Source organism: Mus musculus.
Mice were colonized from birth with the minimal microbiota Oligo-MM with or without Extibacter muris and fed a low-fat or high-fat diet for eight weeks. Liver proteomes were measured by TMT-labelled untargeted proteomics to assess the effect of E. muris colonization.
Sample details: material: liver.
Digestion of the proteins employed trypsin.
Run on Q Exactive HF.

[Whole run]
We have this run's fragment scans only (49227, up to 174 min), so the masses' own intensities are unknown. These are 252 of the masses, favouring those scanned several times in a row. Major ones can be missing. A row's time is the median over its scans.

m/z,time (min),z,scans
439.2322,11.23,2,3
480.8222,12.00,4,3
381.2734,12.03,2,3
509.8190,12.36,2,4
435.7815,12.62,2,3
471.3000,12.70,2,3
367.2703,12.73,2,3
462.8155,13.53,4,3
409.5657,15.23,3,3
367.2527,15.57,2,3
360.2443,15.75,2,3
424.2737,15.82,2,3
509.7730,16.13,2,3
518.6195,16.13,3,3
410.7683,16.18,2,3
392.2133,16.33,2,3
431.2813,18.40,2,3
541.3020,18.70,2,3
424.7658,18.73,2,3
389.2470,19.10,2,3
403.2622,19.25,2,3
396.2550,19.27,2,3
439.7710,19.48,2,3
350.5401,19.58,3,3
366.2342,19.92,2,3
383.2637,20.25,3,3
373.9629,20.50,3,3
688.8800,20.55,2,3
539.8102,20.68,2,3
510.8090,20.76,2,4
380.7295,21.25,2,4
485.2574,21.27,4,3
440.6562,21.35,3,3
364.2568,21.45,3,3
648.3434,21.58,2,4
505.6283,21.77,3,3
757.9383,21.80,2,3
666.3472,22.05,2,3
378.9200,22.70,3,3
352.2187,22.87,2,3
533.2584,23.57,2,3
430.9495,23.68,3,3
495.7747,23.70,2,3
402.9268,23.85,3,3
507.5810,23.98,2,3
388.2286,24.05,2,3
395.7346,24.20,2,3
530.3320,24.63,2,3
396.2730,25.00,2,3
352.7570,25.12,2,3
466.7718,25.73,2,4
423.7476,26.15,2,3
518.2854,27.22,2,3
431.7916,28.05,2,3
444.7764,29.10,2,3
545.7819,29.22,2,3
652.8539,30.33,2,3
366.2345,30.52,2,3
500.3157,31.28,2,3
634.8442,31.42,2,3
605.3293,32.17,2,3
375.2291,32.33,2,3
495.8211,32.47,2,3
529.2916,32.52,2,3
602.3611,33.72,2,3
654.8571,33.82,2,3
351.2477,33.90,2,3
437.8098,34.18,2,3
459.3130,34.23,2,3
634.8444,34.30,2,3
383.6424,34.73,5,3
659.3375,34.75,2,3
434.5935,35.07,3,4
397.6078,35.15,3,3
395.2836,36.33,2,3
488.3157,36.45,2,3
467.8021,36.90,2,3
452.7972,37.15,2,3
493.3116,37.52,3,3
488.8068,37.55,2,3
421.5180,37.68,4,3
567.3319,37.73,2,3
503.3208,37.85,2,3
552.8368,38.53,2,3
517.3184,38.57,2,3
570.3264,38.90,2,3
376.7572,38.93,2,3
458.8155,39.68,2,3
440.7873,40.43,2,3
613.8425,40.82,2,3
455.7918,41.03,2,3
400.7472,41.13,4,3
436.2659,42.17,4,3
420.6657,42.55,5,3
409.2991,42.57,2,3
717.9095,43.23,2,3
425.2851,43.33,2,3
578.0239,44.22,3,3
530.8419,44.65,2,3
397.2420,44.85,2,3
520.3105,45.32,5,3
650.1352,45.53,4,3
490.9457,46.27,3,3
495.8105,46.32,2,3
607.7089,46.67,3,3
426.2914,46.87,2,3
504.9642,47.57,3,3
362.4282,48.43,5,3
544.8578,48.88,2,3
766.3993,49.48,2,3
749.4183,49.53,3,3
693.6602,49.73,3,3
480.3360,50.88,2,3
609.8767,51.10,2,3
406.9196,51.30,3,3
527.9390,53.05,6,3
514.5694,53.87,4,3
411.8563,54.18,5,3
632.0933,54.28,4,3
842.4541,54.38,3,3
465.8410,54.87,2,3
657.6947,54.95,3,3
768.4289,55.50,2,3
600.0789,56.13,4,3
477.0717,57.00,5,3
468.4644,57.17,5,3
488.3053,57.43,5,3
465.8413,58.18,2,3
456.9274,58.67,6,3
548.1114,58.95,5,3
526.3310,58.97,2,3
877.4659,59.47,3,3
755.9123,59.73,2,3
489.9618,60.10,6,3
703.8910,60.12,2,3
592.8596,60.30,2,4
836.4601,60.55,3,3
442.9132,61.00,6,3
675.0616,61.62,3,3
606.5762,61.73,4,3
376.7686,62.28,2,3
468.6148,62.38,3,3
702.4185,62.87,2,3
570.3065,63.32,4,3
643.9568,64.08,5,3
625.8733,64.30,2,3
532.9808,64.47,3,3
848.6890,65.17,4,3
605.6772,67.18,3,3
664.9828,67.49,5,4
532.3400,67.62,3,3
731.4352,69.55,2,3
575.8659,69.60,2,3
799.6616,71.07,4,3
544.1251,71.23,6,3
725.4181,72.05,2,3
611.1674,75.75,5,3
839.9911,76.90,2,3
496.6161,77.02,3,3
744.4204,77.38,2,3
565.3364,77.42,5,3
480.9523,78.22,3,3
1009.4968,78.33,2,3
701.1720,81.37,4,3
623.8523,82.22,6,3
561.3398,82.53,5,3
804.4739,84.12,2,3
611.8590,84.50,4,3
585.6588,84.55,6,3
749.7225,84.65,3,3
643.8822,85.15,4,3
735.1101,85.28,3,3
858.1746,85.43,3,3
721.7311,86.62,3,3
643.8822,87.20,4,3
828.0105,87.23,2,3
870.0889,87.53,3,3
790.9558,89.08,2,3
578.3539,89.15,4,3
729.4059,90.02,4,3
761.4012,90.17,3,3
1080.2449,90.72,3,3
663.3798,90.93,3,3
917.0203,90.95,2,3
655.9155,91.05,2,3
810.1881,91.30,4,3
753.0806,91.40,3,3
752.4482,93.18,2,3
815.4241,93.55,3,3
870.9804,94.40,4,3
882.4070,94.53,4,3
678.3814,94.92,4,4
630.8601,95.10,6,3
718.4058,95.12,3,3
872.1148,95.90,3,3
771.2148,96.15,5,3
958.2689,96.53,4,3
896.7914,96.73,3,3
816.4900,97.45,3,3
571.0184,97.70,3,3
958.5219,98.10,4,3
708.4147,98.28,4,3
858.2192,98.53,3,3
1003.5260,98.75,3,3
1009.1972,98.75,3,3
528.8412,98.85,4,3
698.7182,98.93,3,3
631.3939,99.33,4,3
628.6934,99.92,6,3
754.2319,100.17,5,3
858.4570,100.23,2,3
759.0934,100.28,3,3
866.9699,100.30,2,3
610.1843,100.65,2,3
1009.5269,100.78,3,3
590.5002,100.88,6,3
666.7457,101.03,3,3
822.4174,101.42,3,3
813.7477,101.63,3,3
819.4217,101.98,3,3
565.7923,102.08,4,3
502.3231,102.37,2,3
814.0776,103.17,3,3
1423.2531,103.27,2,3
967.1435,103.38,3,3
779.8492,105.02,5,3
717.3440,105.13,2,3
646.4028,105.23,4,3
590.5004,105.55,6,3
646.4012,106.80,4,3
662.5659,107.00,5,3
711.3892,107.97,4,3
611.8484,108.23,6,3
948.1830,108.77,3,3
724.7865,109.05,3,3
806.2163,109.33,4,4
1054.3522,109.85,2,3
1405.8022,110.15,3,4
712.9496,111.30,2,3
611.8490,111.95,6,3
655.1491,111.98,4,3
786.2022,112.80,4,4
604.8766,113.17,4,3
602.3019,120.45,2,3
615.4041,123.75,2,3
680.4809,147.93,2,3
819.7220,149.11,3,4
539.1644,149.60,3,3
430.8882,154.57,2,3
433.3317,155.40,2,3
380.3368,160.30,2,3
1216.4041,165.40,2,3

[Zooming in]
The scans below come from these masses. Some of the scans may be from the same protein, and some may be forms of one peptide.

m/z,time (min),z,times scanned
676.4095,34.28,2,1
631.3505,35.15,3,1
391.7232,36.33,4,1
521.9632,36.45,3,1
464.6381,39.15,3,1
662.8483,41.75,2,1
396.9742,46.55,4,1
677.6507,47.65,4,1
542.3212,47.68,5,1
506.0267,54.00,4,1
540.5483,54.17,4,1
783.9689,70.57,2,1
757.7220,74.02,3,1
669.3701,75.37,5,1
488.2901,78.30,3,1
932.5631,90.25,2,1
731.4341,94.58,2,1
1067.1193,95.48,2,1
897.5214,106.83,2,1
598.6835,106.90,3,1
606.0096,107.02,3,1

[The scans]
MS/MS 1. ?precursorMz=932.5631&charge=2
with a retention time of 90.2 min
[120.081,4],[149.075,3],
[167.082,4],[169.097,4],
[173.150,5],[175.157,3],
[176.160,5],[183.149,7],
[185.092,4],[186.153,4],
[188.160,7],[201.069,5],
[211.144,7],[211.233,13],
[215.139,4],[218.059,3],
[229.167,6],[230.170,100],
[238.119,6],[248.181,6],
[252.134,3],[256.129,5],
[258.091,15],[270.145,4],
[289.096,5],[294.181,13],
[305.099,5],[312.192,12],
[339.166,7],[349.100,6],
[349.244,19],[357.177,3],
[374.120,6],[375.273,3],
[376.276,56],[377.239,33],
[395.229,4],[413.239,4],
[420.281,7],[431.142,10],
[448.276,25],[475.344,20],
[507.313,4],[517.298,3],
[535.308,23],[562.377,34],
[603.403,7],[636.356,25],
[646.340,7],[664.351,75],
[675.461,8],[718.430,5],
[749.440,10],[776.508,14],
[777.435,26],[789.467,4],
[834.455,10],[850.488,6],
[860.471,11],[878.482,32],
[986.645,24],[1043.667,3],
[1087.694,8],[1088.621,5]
Leading candidate: (tmt)-FASEITPITISVK(tmt), 0.99
From: Acetyl-CoA acetyltransferase, mitochondrial (Acat1, Q8QZT1)
Peak assignments: 230.17 -> intact tag | 664.35 -> b4 | 376.28 -> y1 | 562.38 -> y3 | 377.24 -> b1 | 878.48 -> b6 | 777.44 -> b5 | 448.28 -> b2 | 636.36 -> a4 | 986.65 -> y7 | 535.31 -> b3 | 475.34 -> y2 | 349.24 -> a1 | 776.51 -> y5 | 294.18 -> int(ITP-H2O) | 312.19 -> int(ITP) | 860.47 -> b6-H2O | 749.44 -> a5 | 675.46 -> y4 | 1087.69 -> y8 | 183.15 -> int(PI-CO) | 420.28 -> a2 | 211.14 -> int(PI) | 646.34 -> b4-H2O | 850.49 -> a6 | 1088.62 -> b8 | 120.08 -> imm F | 215.14 -> int(IT) | 413.24 -> int(TPIT) | 507.31 -> a3 | 517.30 -> b3-H2O

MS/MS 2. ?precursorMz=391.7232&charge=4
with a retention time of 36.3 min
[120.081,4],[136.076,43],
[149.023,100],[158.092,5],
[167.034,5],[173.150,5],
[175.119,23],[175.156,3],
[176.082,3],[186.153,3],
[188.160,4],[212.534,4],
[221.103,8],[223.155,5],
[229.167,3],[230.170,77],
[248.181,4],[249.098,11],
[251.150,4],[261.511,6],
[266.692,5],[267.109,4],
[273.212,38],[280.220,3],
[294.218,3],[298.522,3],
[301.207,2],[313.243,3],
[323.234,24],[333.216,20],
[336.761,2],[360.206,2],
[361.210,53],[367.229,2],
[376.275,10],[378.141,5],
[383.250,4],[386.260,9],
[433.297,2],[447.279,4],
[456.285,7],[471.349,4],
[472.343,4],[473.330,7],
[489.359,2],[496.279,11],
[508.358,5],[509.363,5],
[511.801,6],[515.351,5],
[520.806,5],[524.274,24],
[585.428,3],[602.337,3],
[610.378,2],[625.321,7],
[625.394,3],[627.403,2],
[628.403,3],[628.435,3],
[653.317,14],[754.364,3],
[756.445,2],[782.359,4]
Leading candidate: (tmt)-MYEEHLK(tmt)R, 0.99
From: Enhancer of rudimentary homolog (Erh, P84089)
Peak assignments: 230.17 -> intact tag | 361.21 -> b1 | 136.08 -> imm Y | 323.23 -> y3 2+ | 524.27 -> b2 | 175.12 -> y1 | 333.22 -> a1 | 653.32 -> b3 | 249.10 -> int(EH-H2O) | 496.28 -> a2 | 625.32 -> a3 | 456.29 -> y5 2+ | 261.51 -> y4 3+ | 511.80 -> y6-H2O 2+ | 520.81 -> y6 2+ | 515.35 -> y2-NH3 | 158.09 -> y1-NH3 | 266.69 -> y2 2+ | 223.16 -> int(HL-CO) | 251.15 -> int(HL) | 267.11 -> int(EH) | 471.35 -> int(LK(tmt)) | 447.28 -> y5-H2O 2+ | 383.25 -> y4-NH3 2+ | 782.36 -> b4 | 628.44 -> y3-NH3 | 754.36 -> a4 | 602.34 -> y7 2+

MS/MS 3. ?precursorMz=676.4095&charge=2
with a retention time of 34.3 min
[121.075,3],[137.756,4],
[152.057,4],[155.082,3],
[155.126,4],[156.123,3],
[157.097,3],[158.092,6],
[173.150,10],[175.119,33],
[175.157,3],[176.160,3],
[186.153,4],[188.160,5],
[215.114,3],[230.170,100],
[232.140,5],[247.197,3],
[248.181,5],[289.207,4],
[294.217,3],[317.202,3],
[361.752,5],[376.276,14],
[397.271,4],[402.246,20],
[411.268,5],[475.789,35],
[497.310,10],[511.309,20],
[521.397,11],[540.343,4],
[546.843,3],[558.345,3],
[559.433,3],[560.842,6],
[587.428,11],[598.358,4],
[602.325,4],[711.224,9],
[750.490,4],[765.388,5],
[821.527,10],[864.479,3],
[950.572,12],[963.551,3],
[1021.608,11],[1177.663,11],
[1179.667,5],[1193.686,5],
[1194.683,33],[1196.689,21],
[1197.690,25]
Leading candidate: (tmt)-K(tmt)YAEAVGR, 0.99
From: Phosphoglycerate kinase 1 (Pgk1, P09411)
Peak assignments: 230.17 -> intact tag | 475.79 -> b4 2+ | 175.12 -> y1 | 402.25 -> y4 | 511.31 -> b5 2+ | 950.57 -> b4 | 1021.61 -> b5 | 587.43 -> b1 | 821.53 -> b3 | 158.09 -> y1-NH3 | 560.84 -> b6 2+ | 232.14 -> y2 | 765.39 -> y7 | 602.33 -> y6 | 750.49 -> b2 | 215.11 -> y2-NH3 | 559.43 -> a1

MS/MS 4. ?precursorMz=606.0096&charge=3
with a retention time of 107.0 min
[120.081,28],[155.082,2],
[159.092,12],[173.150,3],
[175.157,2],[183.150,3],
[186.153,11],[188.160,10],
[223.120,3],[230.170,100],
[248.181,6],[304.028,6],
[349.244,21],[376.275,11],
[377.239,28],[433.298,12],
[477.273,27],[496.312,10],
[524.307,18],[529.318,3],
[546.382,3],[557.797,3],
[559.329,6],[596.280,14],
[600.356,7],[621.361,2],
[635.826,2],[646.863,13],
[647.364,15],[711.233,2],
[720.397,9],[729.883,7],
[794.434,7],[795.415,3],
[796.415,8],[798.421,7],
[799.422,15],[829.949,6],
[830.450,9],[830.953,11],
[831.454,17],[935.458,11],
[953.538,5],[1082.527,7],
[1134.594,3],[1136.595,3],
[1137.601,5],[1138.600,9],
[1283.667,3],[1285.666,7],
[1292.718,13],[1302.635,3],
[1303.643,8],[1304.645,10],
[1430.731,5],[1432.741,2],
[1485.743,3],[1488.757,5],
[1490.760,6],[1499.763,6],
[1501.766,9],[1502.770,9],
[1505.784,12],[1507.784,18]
Leading candidate: none found

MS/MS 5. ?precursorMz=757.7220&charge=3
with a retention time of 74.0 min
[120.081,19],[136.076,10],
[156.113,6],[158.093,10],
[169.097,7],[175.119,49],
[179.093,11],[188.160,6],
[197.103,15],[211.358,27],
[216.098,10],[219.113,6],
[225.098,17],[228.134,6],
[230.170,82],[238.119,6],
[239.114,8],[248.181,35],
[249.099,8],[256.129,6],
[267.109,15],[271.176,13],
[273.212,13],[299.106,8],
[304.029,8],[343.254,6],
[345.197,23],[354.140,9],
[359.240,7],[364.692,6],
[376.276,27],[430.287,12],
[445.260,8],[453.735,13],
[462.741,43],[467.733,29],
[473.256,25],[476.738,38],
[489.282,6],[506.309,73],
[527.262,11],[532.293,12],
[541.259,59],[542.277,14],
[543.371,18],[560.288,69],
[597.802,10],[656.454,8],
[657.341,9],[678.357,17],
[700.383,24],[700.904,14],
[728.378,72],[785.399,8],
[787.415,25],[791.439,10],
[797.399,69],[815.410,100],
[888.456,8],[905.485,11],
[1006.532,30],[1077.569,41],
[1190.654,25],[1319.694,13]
Leading candidate: (tmt)-DQSPASHEIATNLGDFALR, 0.50 or (tmt)-DQSPASHEIATNLGDFAIR, 0.50
Leucine and isoleucine cannot be told apart here.
From: Alpha-1-antitrypsin 1-4 (Serpina1d, Q00897)
Peak assignments for the first candidate: 815.41 -> b6 | 230.17 -> intact tag | 506.31 -> y4 | 728.38 -> b5 | 560.29 -> b3 | 797.40 -> b13 2+ | 541.26 -> b8 2+ | 175.12 -> y1 | 1077.57 -> y10 | 476.74 -> b7 2+ | 1006.53 -> y9 | 467.73 -> b7-H2O 2+ | 787.42 -> a6 | 473.26 -> b2 | 1190.65 -> y11 | 700.38 -> a5 | 345.20 -> b1 | 120.08 -> imm F | 225.10 -> int(SH) | 678.36 -> y6 | 197.10 -> int(SH-CO) | 267.11 -> int(HE) | 542.28 -> b3-H2O | 1319.69 -> y12 | 271.18 -> y2-NH3 | 532.29 -> a3 | 905.49 -> y8 | 216.10 -> int(QS) | 158.09 -> y1-NH3 | 597.80 -> b9 2+ | 791.44 -> y7 | 354.14 -> int(SHE) | 657.34 -> b4 | 249.10 -> int(HE-H2O) | 239.11 -> int(HE-CO) | 445.26 -> a2 | 888.46 -> y8-NH3 | 169.10 -> int(PA) | 359.24 -> y3 | 228.13 -> int(NL) | 238.12 -> int(SPA-H2O) | 489.28 -> y4-NH3 | 219.11 -> int(FA) | 256.13 -> int(SPA)

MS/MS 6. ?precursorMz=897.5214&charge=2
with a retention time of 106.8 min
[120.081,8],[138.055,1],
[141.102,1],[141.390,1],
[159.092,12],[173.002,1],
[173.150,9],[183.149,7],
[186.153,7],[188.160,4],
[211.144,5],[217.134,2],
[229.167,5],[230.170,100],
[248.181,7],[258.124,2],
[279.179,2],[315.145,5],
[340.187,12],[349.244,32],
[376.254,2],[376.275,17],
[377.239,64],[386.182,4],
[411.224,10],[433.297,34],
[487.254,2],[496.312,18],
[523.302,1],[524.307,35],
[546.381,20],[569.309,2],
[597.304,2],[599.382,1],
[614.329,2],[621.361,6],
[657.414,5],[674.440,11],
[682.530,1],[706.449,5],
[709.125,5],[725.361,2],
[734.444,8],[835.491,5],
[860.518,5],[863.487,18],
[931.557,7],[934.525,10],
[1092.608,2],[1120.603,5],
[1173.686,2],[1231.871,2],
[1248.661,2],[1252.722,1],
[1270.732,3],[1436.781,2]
Leading candidate: (tmt)-FFPLEAWQIGK(tmt), 0.99
From: D-dopachrome decarboxylase (Ddt, O35215)
Peak assignments: 230.17 -> intact tag | 377.24 -> b1 | 524.31 -> b2 | 433.30 -> y2 | 349.24 -> a1 | 546.38 -> y3 | 863.49 -> b5 | 496.31 -> a2 | 376.28 -> y1 | 340.19 -> int(PLE) | 159.09 -> imm W | 674.44 -> y4 | 934.53 -> b6 | 411.22 -> int(PLEA) | 120.08 -> imm F | 734.44 -> b4 | 931.56 -> y6 | 183.15 -> int(PL-CO) | 621.36 -> b3 | 211.14 -> int(PL) | 860.52 -> y5 | 706.45 -> a4 | 835.49 -> a5 | 315.15 -> int(WQ) | 657.41 -> y4-NH3 | 1120.60 -> b7 | 386.18 -> int(AWQ) | 1270.73 -> y9 | 1248.66 -> b8 | 258.12 -> int(AW) | 1092.61 -> a7 | 487.25 -> int(FPLE) | 597.30 -> int(PLEAW) | 725.36 -> int(PLEAWQ) | 1173.69 -> y8 | 1252.72 -> y9-H2O

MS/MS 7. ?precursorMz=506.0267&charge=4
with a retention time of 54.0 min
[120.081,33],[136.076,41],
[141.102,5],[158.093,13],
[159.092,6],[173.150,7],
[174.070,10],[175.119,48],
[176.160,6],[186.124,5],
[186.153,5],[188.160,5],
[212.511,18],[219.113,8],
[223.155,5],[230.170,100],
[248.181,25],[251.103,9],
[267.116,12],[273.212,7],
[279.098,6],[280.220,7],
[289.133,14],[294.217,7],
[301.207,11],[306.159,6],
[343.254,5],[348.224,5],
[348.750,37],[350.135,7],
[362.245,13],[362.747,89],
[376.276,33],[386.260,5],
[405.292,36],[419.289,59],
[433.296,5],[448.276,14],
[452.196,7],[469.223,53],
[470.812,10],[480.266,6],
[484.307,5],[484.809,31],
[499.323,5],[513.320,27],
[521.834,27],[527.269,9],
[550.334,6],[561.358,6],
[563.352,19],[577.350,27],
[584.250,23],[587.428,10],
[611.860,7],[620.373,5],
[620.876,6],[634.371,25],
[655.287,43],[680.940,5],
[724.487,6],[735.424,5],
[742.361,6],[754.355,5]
Leading candidate: (tmt)-K(tmt)HIMGQNVADYMR, 0.99
From: Large ribosomal subunit protein uL18 (Rpl5, P47962)
Peak assignments: 230.17 -> intact tag | 362.75 -> b2 2+ | 419.29 -> b3 2+ | 469.22 -> y3 | 175.12 -> y1 | 655.29 -> y5 | 136.08 -> imm Y | 484.81 -> b4 2+ | 513.32 -> b5 2+ | 577.35 -> b6 2+ | 634.37 -> b7 2+ | 584.25 -> y4 | 289.13 -> y2-NH3 | 158.09 -> y1-NH3 | 587.43 -> b1 | 251.10 -> int(DY-CO) | 350.14 -> int(ADY) | 294.22 -> b1 2+ | 452.20 -> y3-NH3 | 306.16 -> y2 | 279.10 -> int(DY) | 724.49 -> b2 | 754.36 -> y6

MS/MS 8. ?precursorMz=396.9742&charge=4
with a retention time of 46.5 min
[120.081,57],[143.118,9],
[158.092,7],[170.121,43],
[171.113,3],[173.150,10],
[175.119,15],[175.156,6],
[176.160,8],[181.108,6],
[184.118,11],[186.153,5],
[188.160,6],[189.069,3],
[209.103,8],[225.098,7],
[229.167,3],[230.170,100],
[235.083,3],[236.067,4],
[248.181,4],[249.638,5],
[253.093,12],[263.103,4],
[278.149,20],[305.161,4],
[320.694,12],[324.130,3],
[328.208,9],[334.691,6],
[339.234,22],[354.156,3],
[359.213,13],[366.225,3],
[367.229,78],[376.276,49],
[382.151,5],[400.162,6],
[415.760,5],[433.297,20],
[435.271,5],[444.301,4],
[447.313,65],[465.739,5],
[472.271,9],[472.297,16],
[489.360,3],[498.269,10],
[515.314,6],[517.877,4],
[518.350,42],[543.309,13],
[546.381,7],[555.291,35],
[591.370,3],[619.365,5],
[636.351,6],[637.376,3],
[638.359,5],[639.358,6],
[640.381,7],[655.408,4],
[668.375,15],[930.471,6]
Leading candidate: (tmt)-HMGLFDHAAK(tmt), 0.99
From: Isocitrate dehydrogenase [NAD] subunit alpha, mitochondrial (Idh3a, Q9D6R2)
Peak assignments: 230.17 -> intact tag | 367.23 -> b1 | 447.31 -> y2 | 120.08 -> imm F | 376.28 -> y1 | 518.35 -> y3 | 555.29 -> b3 | 339.23 -> a1 | 278.15 -> b3 2+ | 668.38 -> b4 | 253.09 -> int(DH) | 184.12 -> b1 2+ | 498.27 -> b2 | 143.12 -> int(GL-CO) | 328.21 -> y4 2+ | 209.10 -> int(HA) | 225.10 -> int(DH-CO) | 640.38 -> a4 | 400.16 -> int(FDH) | 181.11 -> int(HA-CO) | 334.69 -> b4 2+ | 930.47 -> b6 | 465.74 -> b6 2+ | 249.64 -> b2 2+ | 263.10 -> int(FD) | 655.41 -> y4 | 324.13 -> int(DHA) | 189.07 -> int(MG) | 171.11 -> int(GL)

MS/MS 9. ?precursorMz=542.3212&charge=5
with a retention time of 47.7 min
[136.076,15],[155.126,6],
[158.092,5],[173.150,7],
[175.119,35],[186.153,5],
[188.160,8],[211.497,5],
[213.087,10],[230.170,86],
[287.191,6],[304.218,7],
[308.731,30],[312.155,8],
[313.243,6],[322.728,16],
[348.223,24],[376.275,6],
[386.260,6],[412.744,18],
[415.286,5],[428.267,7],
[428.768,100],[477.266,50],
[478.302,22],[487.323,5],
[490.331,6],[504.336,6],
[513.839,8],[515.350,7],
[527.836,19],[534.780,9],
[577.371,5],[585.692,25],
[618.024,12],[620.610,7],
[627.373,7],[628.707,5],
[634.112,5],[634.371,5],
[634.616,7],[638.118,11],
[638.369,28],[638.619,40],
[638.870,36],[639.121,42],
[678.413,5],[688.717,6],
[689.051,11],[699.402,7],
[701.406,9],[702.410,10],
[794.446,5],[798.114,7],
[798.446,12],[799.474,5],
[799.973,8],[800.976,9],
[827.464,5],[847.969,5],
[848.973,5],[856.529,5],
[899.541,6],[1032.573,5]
Leading candidate: (tmt)-GK(tmt)PDVVVK(tmt)EDEEYK(tmt)R, 0.99
From: Acetyl-CoA acetyltransferase, mitochondrial (Acat1, Q8QZT1)
Peak assignments: 428.77 -> b4 2+ | 230.17 -> intact tag | 477.27 -> y5 2+ | 175.12 -> y1 | 585.69 -> b10 3+ | 348.22 -> y3 2+ | 478.30 -> b5 2+ | 527.84 -> b6 2+ | 412.74 -> y4 2+ | 322.73 -> b2 2+ | 136.08 -> imm Y | 618.02 -> y11 3+ | 689.05 -> y13 3+ 13C | 213.09 -> int(PD) | 534.78 -> y6 2+ | 701.41 -> int(VK(tmt)ED) | 312.16 -> int(PDV) | 515.35 -> y2-NH3 | 504.34 -> b8 3+ | 688.72 -> y13 3+ | 287.19 -> b1 | 827.46 -> y9 2+ | 577.37 -> b7 2+ | 628.71 -> b11 3+ | 678.41 -> y3-NH3 | 856.53 -> b4 | 1032.57 -> y13 2+ | 158.09 -> y1-NH3

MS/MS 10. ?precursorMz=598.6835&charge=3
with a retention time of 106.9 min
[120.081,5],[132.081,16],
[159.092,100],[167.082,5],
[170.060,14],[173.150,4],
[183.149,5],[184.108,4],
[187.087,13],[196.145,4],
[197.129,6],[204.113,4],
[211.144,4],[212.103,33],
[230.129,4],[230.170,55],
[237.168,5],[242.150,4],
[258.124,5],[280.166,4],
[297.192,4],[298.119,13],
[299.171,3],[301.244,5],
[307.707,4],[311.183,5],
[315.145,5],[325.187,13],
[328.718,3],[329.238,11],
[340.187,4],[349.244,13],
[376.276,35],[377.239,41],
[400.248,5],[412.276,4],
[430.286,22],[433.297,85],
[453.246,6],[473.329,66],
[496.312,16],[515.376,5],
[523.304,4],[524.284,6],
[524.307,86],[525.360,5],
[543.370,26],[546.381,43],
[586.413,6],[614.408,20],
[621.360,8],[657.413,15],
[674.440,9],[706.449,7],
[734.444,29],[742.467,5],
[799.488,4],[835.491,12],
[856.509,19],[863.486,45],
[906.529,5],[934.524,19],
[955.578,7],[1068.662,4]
The same neutral mass as scan 6, in a different charge state and at about the same time. Recurring here: that scan's b3, b4, b5, b6, y1, y2, y3 and y4.
Leading candidate: (tmt)-FFPLEAWQIGK(tmt), 0.99
From: D-dopachrome decarboxylase (Ddt, O35215)
Peak assignments: 159.09 -> imm W | 524.31 -> b2 | 433.30 -> y2 | 230.17 -> intact tag | 863.49 -> b5 | 546.38 -> y3 | 377.24 -> b1 | 376.28 -> y1 | 734.44 -> b4 | 934.52 -> b6 | 496.31 -> a2 | 657.41 -> y4-NH3 | 349.24 -> a1 | 835.49 -> a5 | 674.44 -> y4 | 621.36 -> b3 | 706.45 -> a4 | 120.08 -> imm F | 258.12 -> int(AW) | 906.53 -> a6 | 183.15 -> int(PL-CO) | 315.15 -> int(WQ) | 211.14 -> int(PL) | 230.13 -> int(AW-CO) | 340.19 -> int(PLE) | 242.15 -> int(QI) | 299.17 -> int(QIG)
Likely interfering peptide: (tmt)-VTIAQGGVLPNIQAVLLPK(tmt) (4+, m/z 598.13): 430.29 -> b2 | 473.33 -> y2 | 543.37 -> b3 | 586.41 -> y3 | 614.41 -> b4 | 742.47 -> b5 | 799.49 -> b6 | 856.51 -> b7 | 955.58 -> b8 | 1068.66 -> b9

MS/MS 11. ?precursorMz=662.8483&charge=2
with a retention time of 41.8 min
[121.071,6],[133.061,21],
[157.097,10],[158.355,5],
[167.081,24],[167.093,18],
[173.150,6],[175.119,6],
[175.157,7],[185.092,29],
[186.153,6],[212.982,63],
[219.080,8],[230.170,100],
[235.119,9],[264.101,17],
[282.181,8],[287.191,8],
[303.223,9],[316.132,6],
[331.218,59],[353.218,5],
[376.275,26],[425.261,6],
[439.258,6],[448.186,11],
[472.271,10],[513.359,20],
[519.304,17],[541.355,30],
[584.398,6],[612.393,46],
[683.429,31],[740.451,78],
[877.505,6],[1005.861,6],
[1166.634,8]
Leading candidate: (tmt)-TPIAAGHPSMN, 0.99
From: Isocitrate dehydrogenase [NAD] subunit alpha, mitochondrial (Idh3a, Q9D6R2)
Peak assignments: 230.17 -> intact tag | 740.45 -> b6 | 331.22 -> b1 | 612.39 -> b4 | 683.43 -> b5 | 541.36 -> b3 | 185.09 -> int(PS) | 167.08 -> int(PS-H2O) | 133.06 -> y1 | 513.36 -> a3 | 264.10 -> y2 | 448.19 -> y4 | 157.10 -> int(PS-CO) | 303.22 -> a1 | 235.12 -> int(HP) | 219.08 -> int(SM) | 282.18 -> int(PIA) | 316.13 -> int(PSM) | 584.40 -> a4 | 877.51 -> b7 | 439.26 -> b7 2+ | 353.22 -> int(PIAA)

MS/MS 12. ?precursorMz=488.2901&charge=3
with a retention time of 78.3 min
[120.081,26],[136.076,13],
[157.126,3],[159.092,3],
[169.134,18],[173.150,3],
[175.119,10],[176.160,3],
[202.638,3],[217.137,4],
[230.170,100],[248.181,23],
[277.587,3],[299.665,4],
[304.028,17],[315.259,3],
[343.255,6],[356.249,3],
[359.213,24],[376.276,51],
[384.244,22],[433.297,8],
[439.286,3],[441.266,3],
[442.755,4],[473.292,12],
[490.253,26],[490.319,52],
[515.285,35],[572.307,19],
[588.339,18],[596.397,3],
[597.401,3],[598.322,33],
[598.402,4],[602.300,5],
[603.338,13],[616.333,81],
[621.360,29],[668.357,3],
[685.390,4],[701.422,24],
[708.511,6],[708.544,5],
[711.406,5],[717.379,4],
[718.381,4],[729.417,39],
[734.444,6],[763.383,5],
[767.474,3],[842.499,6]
Leading candidate: (tmt)-PGMTLLMNK(tmt), 0.99
From: D-dopachrome decarboxylase (Ddt, O35215)
Peak assignments: 230.17 -> intact tag | 616.33 -> b4 | 490.32 -> y2 | 376.28 -> y1 | 729.42 -> b5 | 515.29 -> b3 | 598.32 -> b4-H2O | 621.36 -> y3 | 359.21 -> y4-NH3 2+ | 701.42 -> a5 | 384.24 -> b2 | 588.34 -> a4 | 473.29 -> y2-NH3 | 734.44 -> y4 | 842.50 -> b6 | 711.41 -> b5-H2O | 356.25 -> a2

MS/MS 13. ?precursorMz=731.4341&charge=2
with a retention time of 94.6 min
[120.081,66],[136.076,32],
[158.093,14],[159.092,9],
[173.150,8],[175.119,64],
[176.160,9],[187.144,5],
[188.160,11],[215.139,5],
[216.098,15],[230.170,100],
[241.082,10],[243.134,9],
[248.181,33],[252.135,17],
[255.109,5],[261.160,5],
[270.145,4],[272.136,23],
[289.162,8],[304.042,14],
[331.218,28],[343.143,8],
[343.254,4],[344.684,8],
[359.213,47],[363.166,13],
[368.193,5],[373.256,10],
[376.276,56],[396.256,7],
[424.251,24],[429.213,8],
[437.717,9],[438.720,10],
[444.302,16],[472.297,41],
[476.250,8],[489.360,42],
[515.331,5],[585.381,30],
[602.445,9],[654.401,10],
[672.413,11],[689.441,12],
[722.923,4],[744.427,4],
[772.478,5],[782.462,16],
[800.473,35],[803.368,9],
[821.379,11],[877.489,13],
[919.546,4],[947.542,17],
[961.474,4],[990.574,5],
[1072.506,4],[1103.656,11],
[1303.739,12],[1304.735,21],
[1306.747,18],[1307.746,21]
Leading candidate: (tmt)-ELISQFLLNR, 0.99
From: Alpha-1-antitrypsin 1-4 (Serpina1d, Q00897)
Peak assignments: 230.17 -> intact tag | 120.08 -> imm F | 175.12 -> y1 | 359.21 -> b1 | 472.30 -> b2 | 800.47 -> b5 | 585.38 -> b3 | 331.22 -> a1 | 272.14 -> y2-NH3 | 947.54 -> b6 | 782.46 -> b5-H2O | 444.30 -> a2 | 216.10 -> int(SQ) | 158.09 -> y1-NH3 | 363.17 -> int(SQF) | 877.49 -> y7 | 672.41 -> b4 | 1103.66 -> y9 | 654.40 -> b4-H2O | 289.16 -> y2 | 476.25 -> int(ISQF) | 261.16 -> int(FL) | 772.48 -> a5 | 990.57 -> y8 | 515.33 -> y4 | 722.92 -> precursor-NH3 2+ | 919.55 -> a6

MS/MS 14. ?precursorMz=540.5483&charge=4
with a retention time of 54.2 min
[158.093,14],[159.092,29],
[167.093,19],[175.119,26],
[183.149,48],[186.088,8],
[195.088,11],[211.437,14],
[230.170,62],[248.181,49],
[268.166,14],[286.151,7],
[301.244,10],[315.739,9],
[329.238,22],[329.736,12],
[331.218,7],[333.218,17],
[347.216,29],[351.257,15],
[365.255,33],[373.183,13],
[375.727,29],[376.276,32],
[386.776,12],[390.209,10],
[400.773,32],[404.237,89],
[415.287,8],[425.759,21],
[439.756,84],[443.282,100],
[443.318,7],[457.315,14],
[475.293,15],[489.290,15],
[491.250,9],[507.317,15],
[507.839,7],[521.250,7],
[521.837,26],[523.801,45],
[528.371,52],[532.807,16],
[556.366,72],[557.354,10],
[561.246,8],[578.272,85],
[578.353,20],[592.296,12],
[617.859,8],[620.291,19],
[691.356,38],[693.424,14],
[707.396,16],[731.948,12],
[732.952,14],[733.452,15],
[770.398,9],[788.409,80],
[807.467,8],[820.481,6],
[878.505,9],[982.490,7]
Leading candidate: (tmt)-VNIHGGAVSLGHPIGMSGAR, 0.99
From: Acetyl-CoA acetyltransferase, mitochondrial (Acat1, Q8QZT1)
Peak assignments: 443.28 -> b2 | 404.24 -> b6 2+ | 578.27 -> y6 | 439.76 -> b7 2+ | 788.41 -> y8 | 556.37 -> b3 | 230.17 -> intact tag | 528.37 -> a3 | 523.80 -> b9-H2O 2+ | 691.36 -> y7 | 375.73 -> b5 2+ | 347.22 -> b4 2+ | 175.12 -> y1 | 329.24 -> b1 | 167.09 -> int(HG-CO) | 532.81 -> b9 2+ | 489.29 -> b8 2+ | 693.42 -> b4 | 268.17 -> int(PIG) | 158.09 -> y1-NH3 | 373.18 -> y4-NH3 | 195.09 -> int(HG) | 301.24 -> a1 | 390.21 -> y4 | 878.51 -> b7 | 770.40 -> y8-H2O | 415.29 -> a2 | 186.09 -> int(GGA) | 617.86 -> b11 2+ | 561.25 -> y6-NH3 | 807.47 -> b6 | 982.49 -> y10 | 521.25 -> y5 | 286.15 -> y3-NH3

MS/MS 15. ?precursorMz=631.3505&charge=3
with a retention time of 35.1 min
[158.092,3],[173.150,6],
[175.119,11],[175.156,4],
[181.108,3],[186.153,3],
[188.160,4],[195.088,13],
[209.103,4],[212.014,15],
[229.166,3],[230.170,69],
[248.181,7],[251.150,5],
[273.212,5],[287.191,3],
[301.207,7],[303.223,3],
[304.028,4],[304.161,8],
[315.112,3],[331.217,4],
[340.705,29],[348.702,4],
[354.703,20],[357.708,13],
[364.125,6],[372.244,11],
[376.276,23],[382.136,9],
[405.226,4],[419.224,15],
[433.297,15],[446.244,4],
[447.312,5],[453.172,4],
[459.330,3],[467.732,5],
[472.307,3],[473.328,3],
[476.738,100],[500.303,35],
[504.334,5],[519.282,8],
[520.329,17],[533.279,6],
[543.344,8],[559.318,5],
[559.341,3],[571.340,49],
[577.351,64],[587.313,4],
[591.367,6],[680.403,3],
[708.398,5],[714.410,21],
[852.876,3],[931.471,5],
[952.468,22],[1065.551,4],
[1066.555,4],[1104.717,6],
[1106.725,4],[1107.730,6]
Leading candidate: (tmt)-AAQAHEDIIHGSGK(tmt), 0.99
From: Quinone oxidoreductase (Cryz, P47199)
Peak assignments: 476.74 -> b7 2+ | 230.17 -> intact tag | 577.35 -> y4 | 571.34 -> b4 | 500.30 -> b3 | 376.28 -> y1 | 952.47 -> b7 | 714.41 -> y5 | 354.70 -> b5 2+ | 520.33 -> y3 | 419.22 -> b6 2+ | 433.30 -> y2 | 357.71 -> y5 2+ | 195.09 -> int(HG) | 372.24 -> b2 | 382.14 -> int(HED) | 543.34 -> a4 | 301.21 -> b1 | 533.28 -> b8 2+ | 364.13 -> int(HED-H2O) | 708.40 -> b5 | 467.73 -> b7-H2O 2+ | 251.15 -> int(IH) | 273.21 -> a1 | 209.10 -> int(AH) | 453.17 -> int(AHED) | 1066.56 -> b8 13C | 1065.55 -> b8 | 348.70 -> y5-H2O 2+ | 472.31 -> a3 | 181.11 -> int(AH-CO) | 680.40 -> a5 | 559.34 -> y4-H2O

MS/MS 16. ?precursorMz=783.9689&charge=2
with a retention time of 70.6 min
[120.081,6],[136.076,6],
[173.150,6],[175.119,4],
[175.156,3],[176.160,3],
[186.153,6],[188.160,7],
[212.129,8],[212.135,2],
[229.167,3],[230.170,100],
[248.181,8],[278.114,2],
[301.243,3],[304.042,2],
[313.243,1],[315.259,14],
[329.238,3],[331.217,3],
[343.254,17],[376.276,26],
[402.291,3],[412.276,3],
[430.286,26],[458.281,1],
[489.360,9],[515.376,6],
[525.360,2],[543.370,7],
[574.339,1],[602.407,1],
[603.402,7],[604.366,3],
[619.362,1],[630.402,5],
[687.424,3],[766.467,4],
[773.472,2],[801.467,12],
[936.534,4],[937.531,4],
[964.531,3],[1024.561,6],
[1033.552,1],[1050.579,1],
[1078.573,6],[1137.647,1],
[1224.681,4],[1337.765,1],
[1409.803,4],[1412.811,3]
Leading candidate: (tmt)-LSISGNYNLK(tmt), 0.99
From: Alpha-1-antitrypsin 1-4 (Serpina1d, Q00897)
Peak assignments: 230.17 -> intact tag | 376.28 -> y1 | 430.29 -> b2 | 343.25 -> b1 | 315.26 -> a1 | 801.47 -> b6 | 489.36 -> y2 | 543.37 -> b3 | 603.40 -> y3 | 1078.57 -> b8 | 1024.56 -> y7 | 515.38 -> a3 | 136.08 -> imm Y | 630.40 -> b4 | 937.53 -> y6 | 766.47 -> y4 | 1224.68 -> y9 | 936.53 -> a7 | 412.28 -> b2-H2O | 402.29 -> a2 | 964.53 -> b7 | 687.42 -> b5 | 773.47 -> a6 | 525.36 -> b3-H2O | 278.11 -> int(NY) | 602.41 -> a4 | 1050.58 -> a8 | 1137.65 -> y8

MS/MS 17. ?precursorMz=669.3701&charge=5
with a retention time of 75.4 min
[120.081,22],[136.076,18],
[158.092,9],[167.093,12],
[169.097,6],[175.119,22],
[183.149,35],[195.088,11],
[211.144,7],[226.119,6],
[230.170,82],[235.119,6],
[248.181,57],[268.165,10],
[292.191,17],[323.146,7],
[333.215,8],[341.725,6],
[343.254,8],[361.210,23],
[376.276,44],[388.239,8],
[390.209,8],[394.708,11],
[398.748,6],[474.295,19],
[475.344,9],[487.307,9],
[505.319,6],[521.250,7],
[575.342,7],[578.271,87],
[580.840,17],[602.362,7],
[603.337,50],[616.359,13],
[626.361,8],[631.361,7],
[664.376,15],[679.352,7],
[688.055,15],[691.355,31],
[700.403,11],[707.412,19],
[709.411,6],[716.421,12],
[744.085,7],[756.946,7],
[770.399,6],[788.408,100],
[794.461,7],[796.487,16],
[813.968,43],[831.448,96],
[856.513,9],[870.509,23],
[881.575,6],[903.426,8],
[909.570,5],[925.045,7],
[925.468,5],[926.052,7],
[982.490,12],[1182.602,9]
Relative to scan 14, the neutral mass is about 1183.65 Da heavier. Recurring here: scan 14's y1, y4, y5, y6, y7, y8 and y10.
Leading candidate: (tmt)-MLEIDPQK(tmt)VNIHGGAVSLGHPIGMSGAR, 0.99
From: Acetyl-CoA acetyltransferase, mitochondrial (Acat1, Q8QZT1)
Peak assignments: 788.41 -> y8 | 831.45 -> b5 | 578.27 -> y6 | 230.17 -> intact tag | 603.34 -> b3 | 813.97 -> b10 2+ | 183.15 -> int(PI-CO) | 691.36 -> y7 | 361.21 -> b1 | 870.51 -> b11 2+ | 175.12 -> y1 | 707.41 -> b8 2+ | 474.30 -> b2 | 796.49 -> int(PQK(tmt)VN) | 688.06 -> b15 3+ | 664.38 -> b14 3+ | 716.42 -> b4 | 167.09 -> int(HG-CO) | 982.49 -> y10 | 394.71 -> y8 2+ | 195.09 -> int(HG) | 268.17 -> int(PIG) | 1182.60 -> y12 | 158.09 -> y1-NH3 | 333.22 -> a1 | 390.21 -> y4 | 626.36 -> b12 3+ | 211.14 -> int(PI) | 521.25 -> y5 | 756.95 -> b9 2+ | 323.15 -> int(HGGA) | 575.34 -> a3 | 770.40 -> y8-H2O | 226.12 -> int(PQ) | 235.12 -> int(HP) | 925.47 -> y9 | 909.57 -> int(PQK(tmt)VNI)

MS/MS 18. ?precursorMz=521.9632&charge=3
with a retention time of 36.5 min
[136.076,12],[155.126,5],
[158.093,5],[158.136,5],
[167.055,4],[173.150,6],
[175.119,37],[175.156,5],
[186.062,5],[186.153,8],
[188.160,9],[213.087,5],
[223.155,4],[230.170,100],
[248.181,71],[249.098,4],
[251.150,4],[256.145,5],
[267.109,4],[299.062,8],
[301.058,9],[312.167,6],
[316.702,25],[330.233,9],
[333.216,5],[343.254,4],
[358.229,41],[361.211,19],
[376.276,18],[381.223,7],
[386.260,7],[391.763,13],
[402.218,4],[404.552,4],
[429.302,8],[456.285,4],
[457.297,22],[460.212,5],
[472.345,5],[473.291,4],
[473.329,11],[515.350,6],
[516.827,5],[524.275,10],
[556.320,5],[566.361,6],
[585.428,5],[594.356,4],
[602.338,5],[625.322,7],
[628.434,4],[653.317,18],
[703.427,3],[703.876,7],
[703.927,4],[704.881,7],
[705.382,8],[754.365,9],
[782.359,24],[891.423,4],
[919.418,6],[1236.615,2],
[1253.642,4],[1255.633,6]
Same neutral mass as scan 2, in a different charge state and at about the same time. Shared peaks include scan 2's b1, b2, b3, b4, y1, y5 2+ and y7 2+.
Leading candidate: (tmt)-MYEEHLK(tmt)R, 0.99
From: Enhancer of rudimentary homolog (Erh, P84089)
Peak assignments: 230.17 -> intact tag | 175.12 -> y1 | 782.36 -> b4 | 361.21 -> b1 | 653.32 -> b3 | 391.76 -> y4 2+ | 136.08 -> imm Y | 524.28 -> b2 | 754.37 -> a4 | 625.32 -> a3 | 919.42 -> b5 | 515.35 -> y2-NH3 | 158.09 -> y1-NH3 | 333.22 -> a1 | 602.34 -> y7 2+ | 460.21 -> b5 2+ | 628.43 -> y3-NH3 | 456.29 -> y5 2+ | 891.42 -> a5

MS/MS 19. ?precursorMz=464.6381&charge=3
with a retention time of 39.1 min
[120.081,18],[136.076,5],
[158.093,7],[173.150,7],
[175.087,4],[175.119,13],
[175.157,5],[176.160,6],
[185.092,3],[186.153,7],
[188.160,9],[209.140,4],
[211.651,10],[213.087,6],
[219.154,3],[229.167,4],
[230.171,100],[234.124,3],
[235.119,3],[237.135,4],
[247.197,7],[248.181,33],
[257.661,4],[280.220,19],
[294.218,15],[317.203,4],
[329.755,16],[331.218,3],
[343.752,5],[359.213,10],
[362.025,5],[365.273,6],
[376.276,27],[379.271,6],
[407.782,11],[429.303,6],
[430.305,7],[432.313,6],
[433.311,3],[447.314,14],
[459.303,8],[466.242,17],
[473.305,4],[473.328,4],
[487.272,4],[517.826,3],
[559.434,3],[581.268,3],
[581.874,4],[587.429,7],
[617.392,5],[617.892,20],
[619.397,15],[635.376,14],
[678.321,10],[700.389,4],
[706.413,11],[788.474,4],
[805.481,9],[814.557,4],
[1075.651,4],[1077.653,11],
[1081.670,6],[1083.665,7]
Leading candidate: (tmt)-K(tmt)VAGMAK(tmt), 0.99
From: Fatty acid-binding protein, adipocyte (Fabp4, P04117)
Peak assignments: 230.17 -> intact tag | 376.28 -> y1 | 294.22 -> b1 2+ | 447.31 -> y2 | 635.38 -> y4 | 706.41 -> y5 | 407.78 -> b4 2+ | 805.48 -> y6 | 587.43 -> b1 | 379.27 -> b3 2+ | 429.30 -> y2-H2O | 343.75 -> b2 2+ | 814.56 -> b4 | 473.31 -> b5 2+ | 559.43 -> a1

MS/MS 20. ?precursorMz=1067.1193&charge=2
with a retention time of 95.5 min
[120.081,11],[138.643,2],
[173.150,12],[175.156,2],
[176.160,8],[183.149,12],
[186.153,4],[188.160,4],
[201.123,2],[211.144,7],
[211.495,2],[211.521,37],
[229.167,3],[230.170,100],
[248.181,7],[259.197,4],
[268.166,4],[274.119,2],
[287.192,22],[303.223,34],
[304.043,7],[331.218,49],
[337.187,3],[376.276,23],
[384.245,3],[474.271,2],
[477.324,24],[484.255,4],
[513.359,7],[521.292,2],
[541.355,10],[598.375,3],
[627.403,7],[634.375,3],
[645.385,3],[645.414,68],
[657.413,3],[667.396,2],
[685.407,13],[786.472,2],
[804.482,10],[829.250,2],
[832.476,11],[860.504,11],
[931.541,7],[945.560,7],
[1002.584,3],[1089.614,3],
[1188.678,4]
Leading candidate: (tmt)-TPIGSFLGSLASQPATK(tmt), 0.99
From: Acetyl-CoA acetyltransferase, mitochondrial (Acat1, Q8QZT1)
Peak assignments: 230.17 -> intact tag | 645.41 -> y4 | 331.22 -> b1 | 303.22 -> a1 | 477.32 -> y2 | 376.28 -> y1 | 685.41 -> b5 | 183.15 -> int(PI-CO) | 832.48 -> b6 | 860.50 -> y6 | 120.08 -> imm F | 541.36 -> b3 | 804.48 -> a6 | 931.54 -> y7 | 211.14 -> int(PI) | 627.40 -> y4-H2O | 513.36 -> a3 | 945.56 -> b7 | 1188.68 -> y10 | 268.17 -> int(PIG) | 657.41 -> a5 | 598.38 -> b4 | 1089.61 -> b9 | 1002.58 -> b8 | 667.40 -> b5-H2O | 201.12 -> int(SL)

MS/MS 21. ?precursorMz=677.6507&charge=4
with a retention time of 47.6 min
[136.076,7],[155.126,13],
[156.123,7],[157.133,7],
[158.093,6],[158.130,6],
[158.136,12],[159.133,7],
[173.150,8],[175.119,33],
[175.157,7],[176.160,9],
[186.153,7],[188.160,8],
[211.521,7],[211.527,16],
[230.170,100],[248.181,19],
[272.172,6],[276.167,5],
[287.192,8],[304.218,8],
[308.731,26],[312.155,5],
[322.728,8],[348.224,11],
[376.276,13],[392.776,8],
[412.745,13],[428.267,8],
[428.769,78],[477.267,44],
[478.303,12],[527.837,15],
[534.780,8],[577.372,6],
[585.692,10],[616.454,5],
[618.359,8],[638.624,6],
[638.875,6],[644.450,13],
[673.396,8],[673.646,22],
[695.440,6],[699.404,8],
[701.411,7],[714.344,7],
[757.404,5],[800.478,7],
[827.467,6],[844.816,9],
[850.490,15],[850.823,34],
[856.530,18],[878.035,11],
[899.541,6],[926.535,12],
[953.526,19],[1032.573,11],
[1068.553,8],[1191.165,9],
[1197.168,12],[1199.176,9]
The same neutral mass as scan 9, at another charge and at about the same time. Shared peaks include that scan's b10 3+, y1, y3 2+, y4 2+, y5 2+, y6 2+, y9 2+ and y13 2+.
Leading candidate: (tmt)-GK(tmt)PDVVVK(tmt)EDEEYK(tmt)R, 0.99
From: Acetyl-CoA acetyltransferase, mitochondrial (Acat1, Q8QZT1)
Peak assignments: 230.17 -> intact tag | 428.77 -> b4 2+ | 477.27 -> y5 2+ | 175.12 -> y1 | 673.65 -> precursor-NH3 4+ 13C | 953.53 -> y5 | 856.53 -> b4 | 527.84 -> b6 2+ | 644.45 -> b2 | 412.75 -> y4 2+ | 478.30 -> b5 2+ | 926.54 -> y11 2+ | 878.04 -> b10 2+ | 1032.57 -> y13 2+ | 348.22 -> y3 2+ | 585.69 -> b10 3+ | 673.40 -> precursor-NH3 4+ | 322.73 -> b2 2+ | 287.19 -> b1 | 1068.55 -> y6 | 534.78 -> y6 2+ | 136.08 -> imm Y | 695.44 -> y3 | 577.37 -> b7 2+ | 158.09 -> y1-NH3 | 827.47 -> y9 2+ | 312.16 -> int(PDV) | 616.45 -> a2

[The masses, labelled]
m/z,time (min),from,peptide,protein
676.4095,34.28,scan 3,(tmt)-K(tmt)YAEAVGR,Pgk1
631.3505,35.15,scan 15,(tmt)-AAQAHEDIIHGSGK(tmt),Cryz
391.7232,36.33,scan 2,(tmt)-MYEEHLK(tmt)R,Erh
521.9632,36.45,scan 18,(tmt)-MYEEHLK(tmt)R,Erh
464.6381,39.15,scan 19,(tmt)-K(tmt)VAGMAK(tmt),Fabp4
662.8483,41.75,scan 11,(tmt)-TPIAAGHPSMN,Idh3a
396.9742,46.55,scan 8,(tmt)-HMGLFDHAAK(tmt),Idh3a
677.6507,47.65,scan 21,(tmt)-GK(tmt)PDVVVK(tmt)EDEEYK(tmt)R,Acat1
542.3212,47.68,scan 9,(tmt)-GK(tmt)PDVVVK(tmt)EDEEYK(tmt)R,Acat1
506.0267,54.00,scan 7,(tmt)-K(tmt)HIMGQNVADYMR,Rpl5
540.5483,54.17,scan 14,(tmt)-VNIHGGAVSLGHPIGMSGAR,Acat1
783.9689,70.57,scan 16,(tmt)-LSISGNYNLK(tmt),Serpina1d
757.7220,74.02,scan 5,(tmt)-DQSPASHEIATNLGDFALR (I or L uncertain),Serpina1d
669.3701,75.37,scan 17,(tmt)-MLEIDPQK(tmt)VNIHGGAVSLGHPIGMSGAR,Acat1
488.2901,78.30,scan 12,(tmt)-PGMTLLMNK(tmt),Ddt
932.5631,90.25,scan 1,(tmt)-FASEITPITISVK(tmt),Acat1
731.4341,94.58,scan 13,(tmt)-ELISQFLLNR,Serpina1d
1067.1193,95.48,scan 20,(tmt)-TPIGSFLGSLASQPATK(tmt),Acat1
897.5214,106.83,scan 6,(tmt)-FFPLEAWQIGK(tmt),Ddt
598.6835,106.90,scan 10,(tmt)-FFPLEAWQIGK(tmt),Ddt
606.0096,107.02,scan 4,no label,-

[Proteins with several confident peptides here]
- Scans 1, 9, 14, 17, 20 and 21: 5 peptides of Acetyl-CoA acetyltransferase, mitochondrial (Acat1, Q8QZT1). These scans cover residues 47-63, 228-255 and 363-390 of its 424 residues.
- Scans 5, 13 and 16: 3 peptides of Alpha-1-antitrypsin 1-4 (Serpina1d, Q00897). These scans cover residues 36-54, 288-297 and 309-318 of its 413 residues.
- Scans 6, 10 and 12: 2 peptides of D-dopachrome decarboxylase (Ddt, O35215). These scans cover residues 44-52 and 100-110 of its 118 residues.
- Scans 8 and 11: 2 peptides of Isocitrate dehydrogenase [NAD] subunit alpha, mitochondrial (Idh3a, Q9D6R2). These scans cover residues 101-111 and 317-326 of its 366 residues.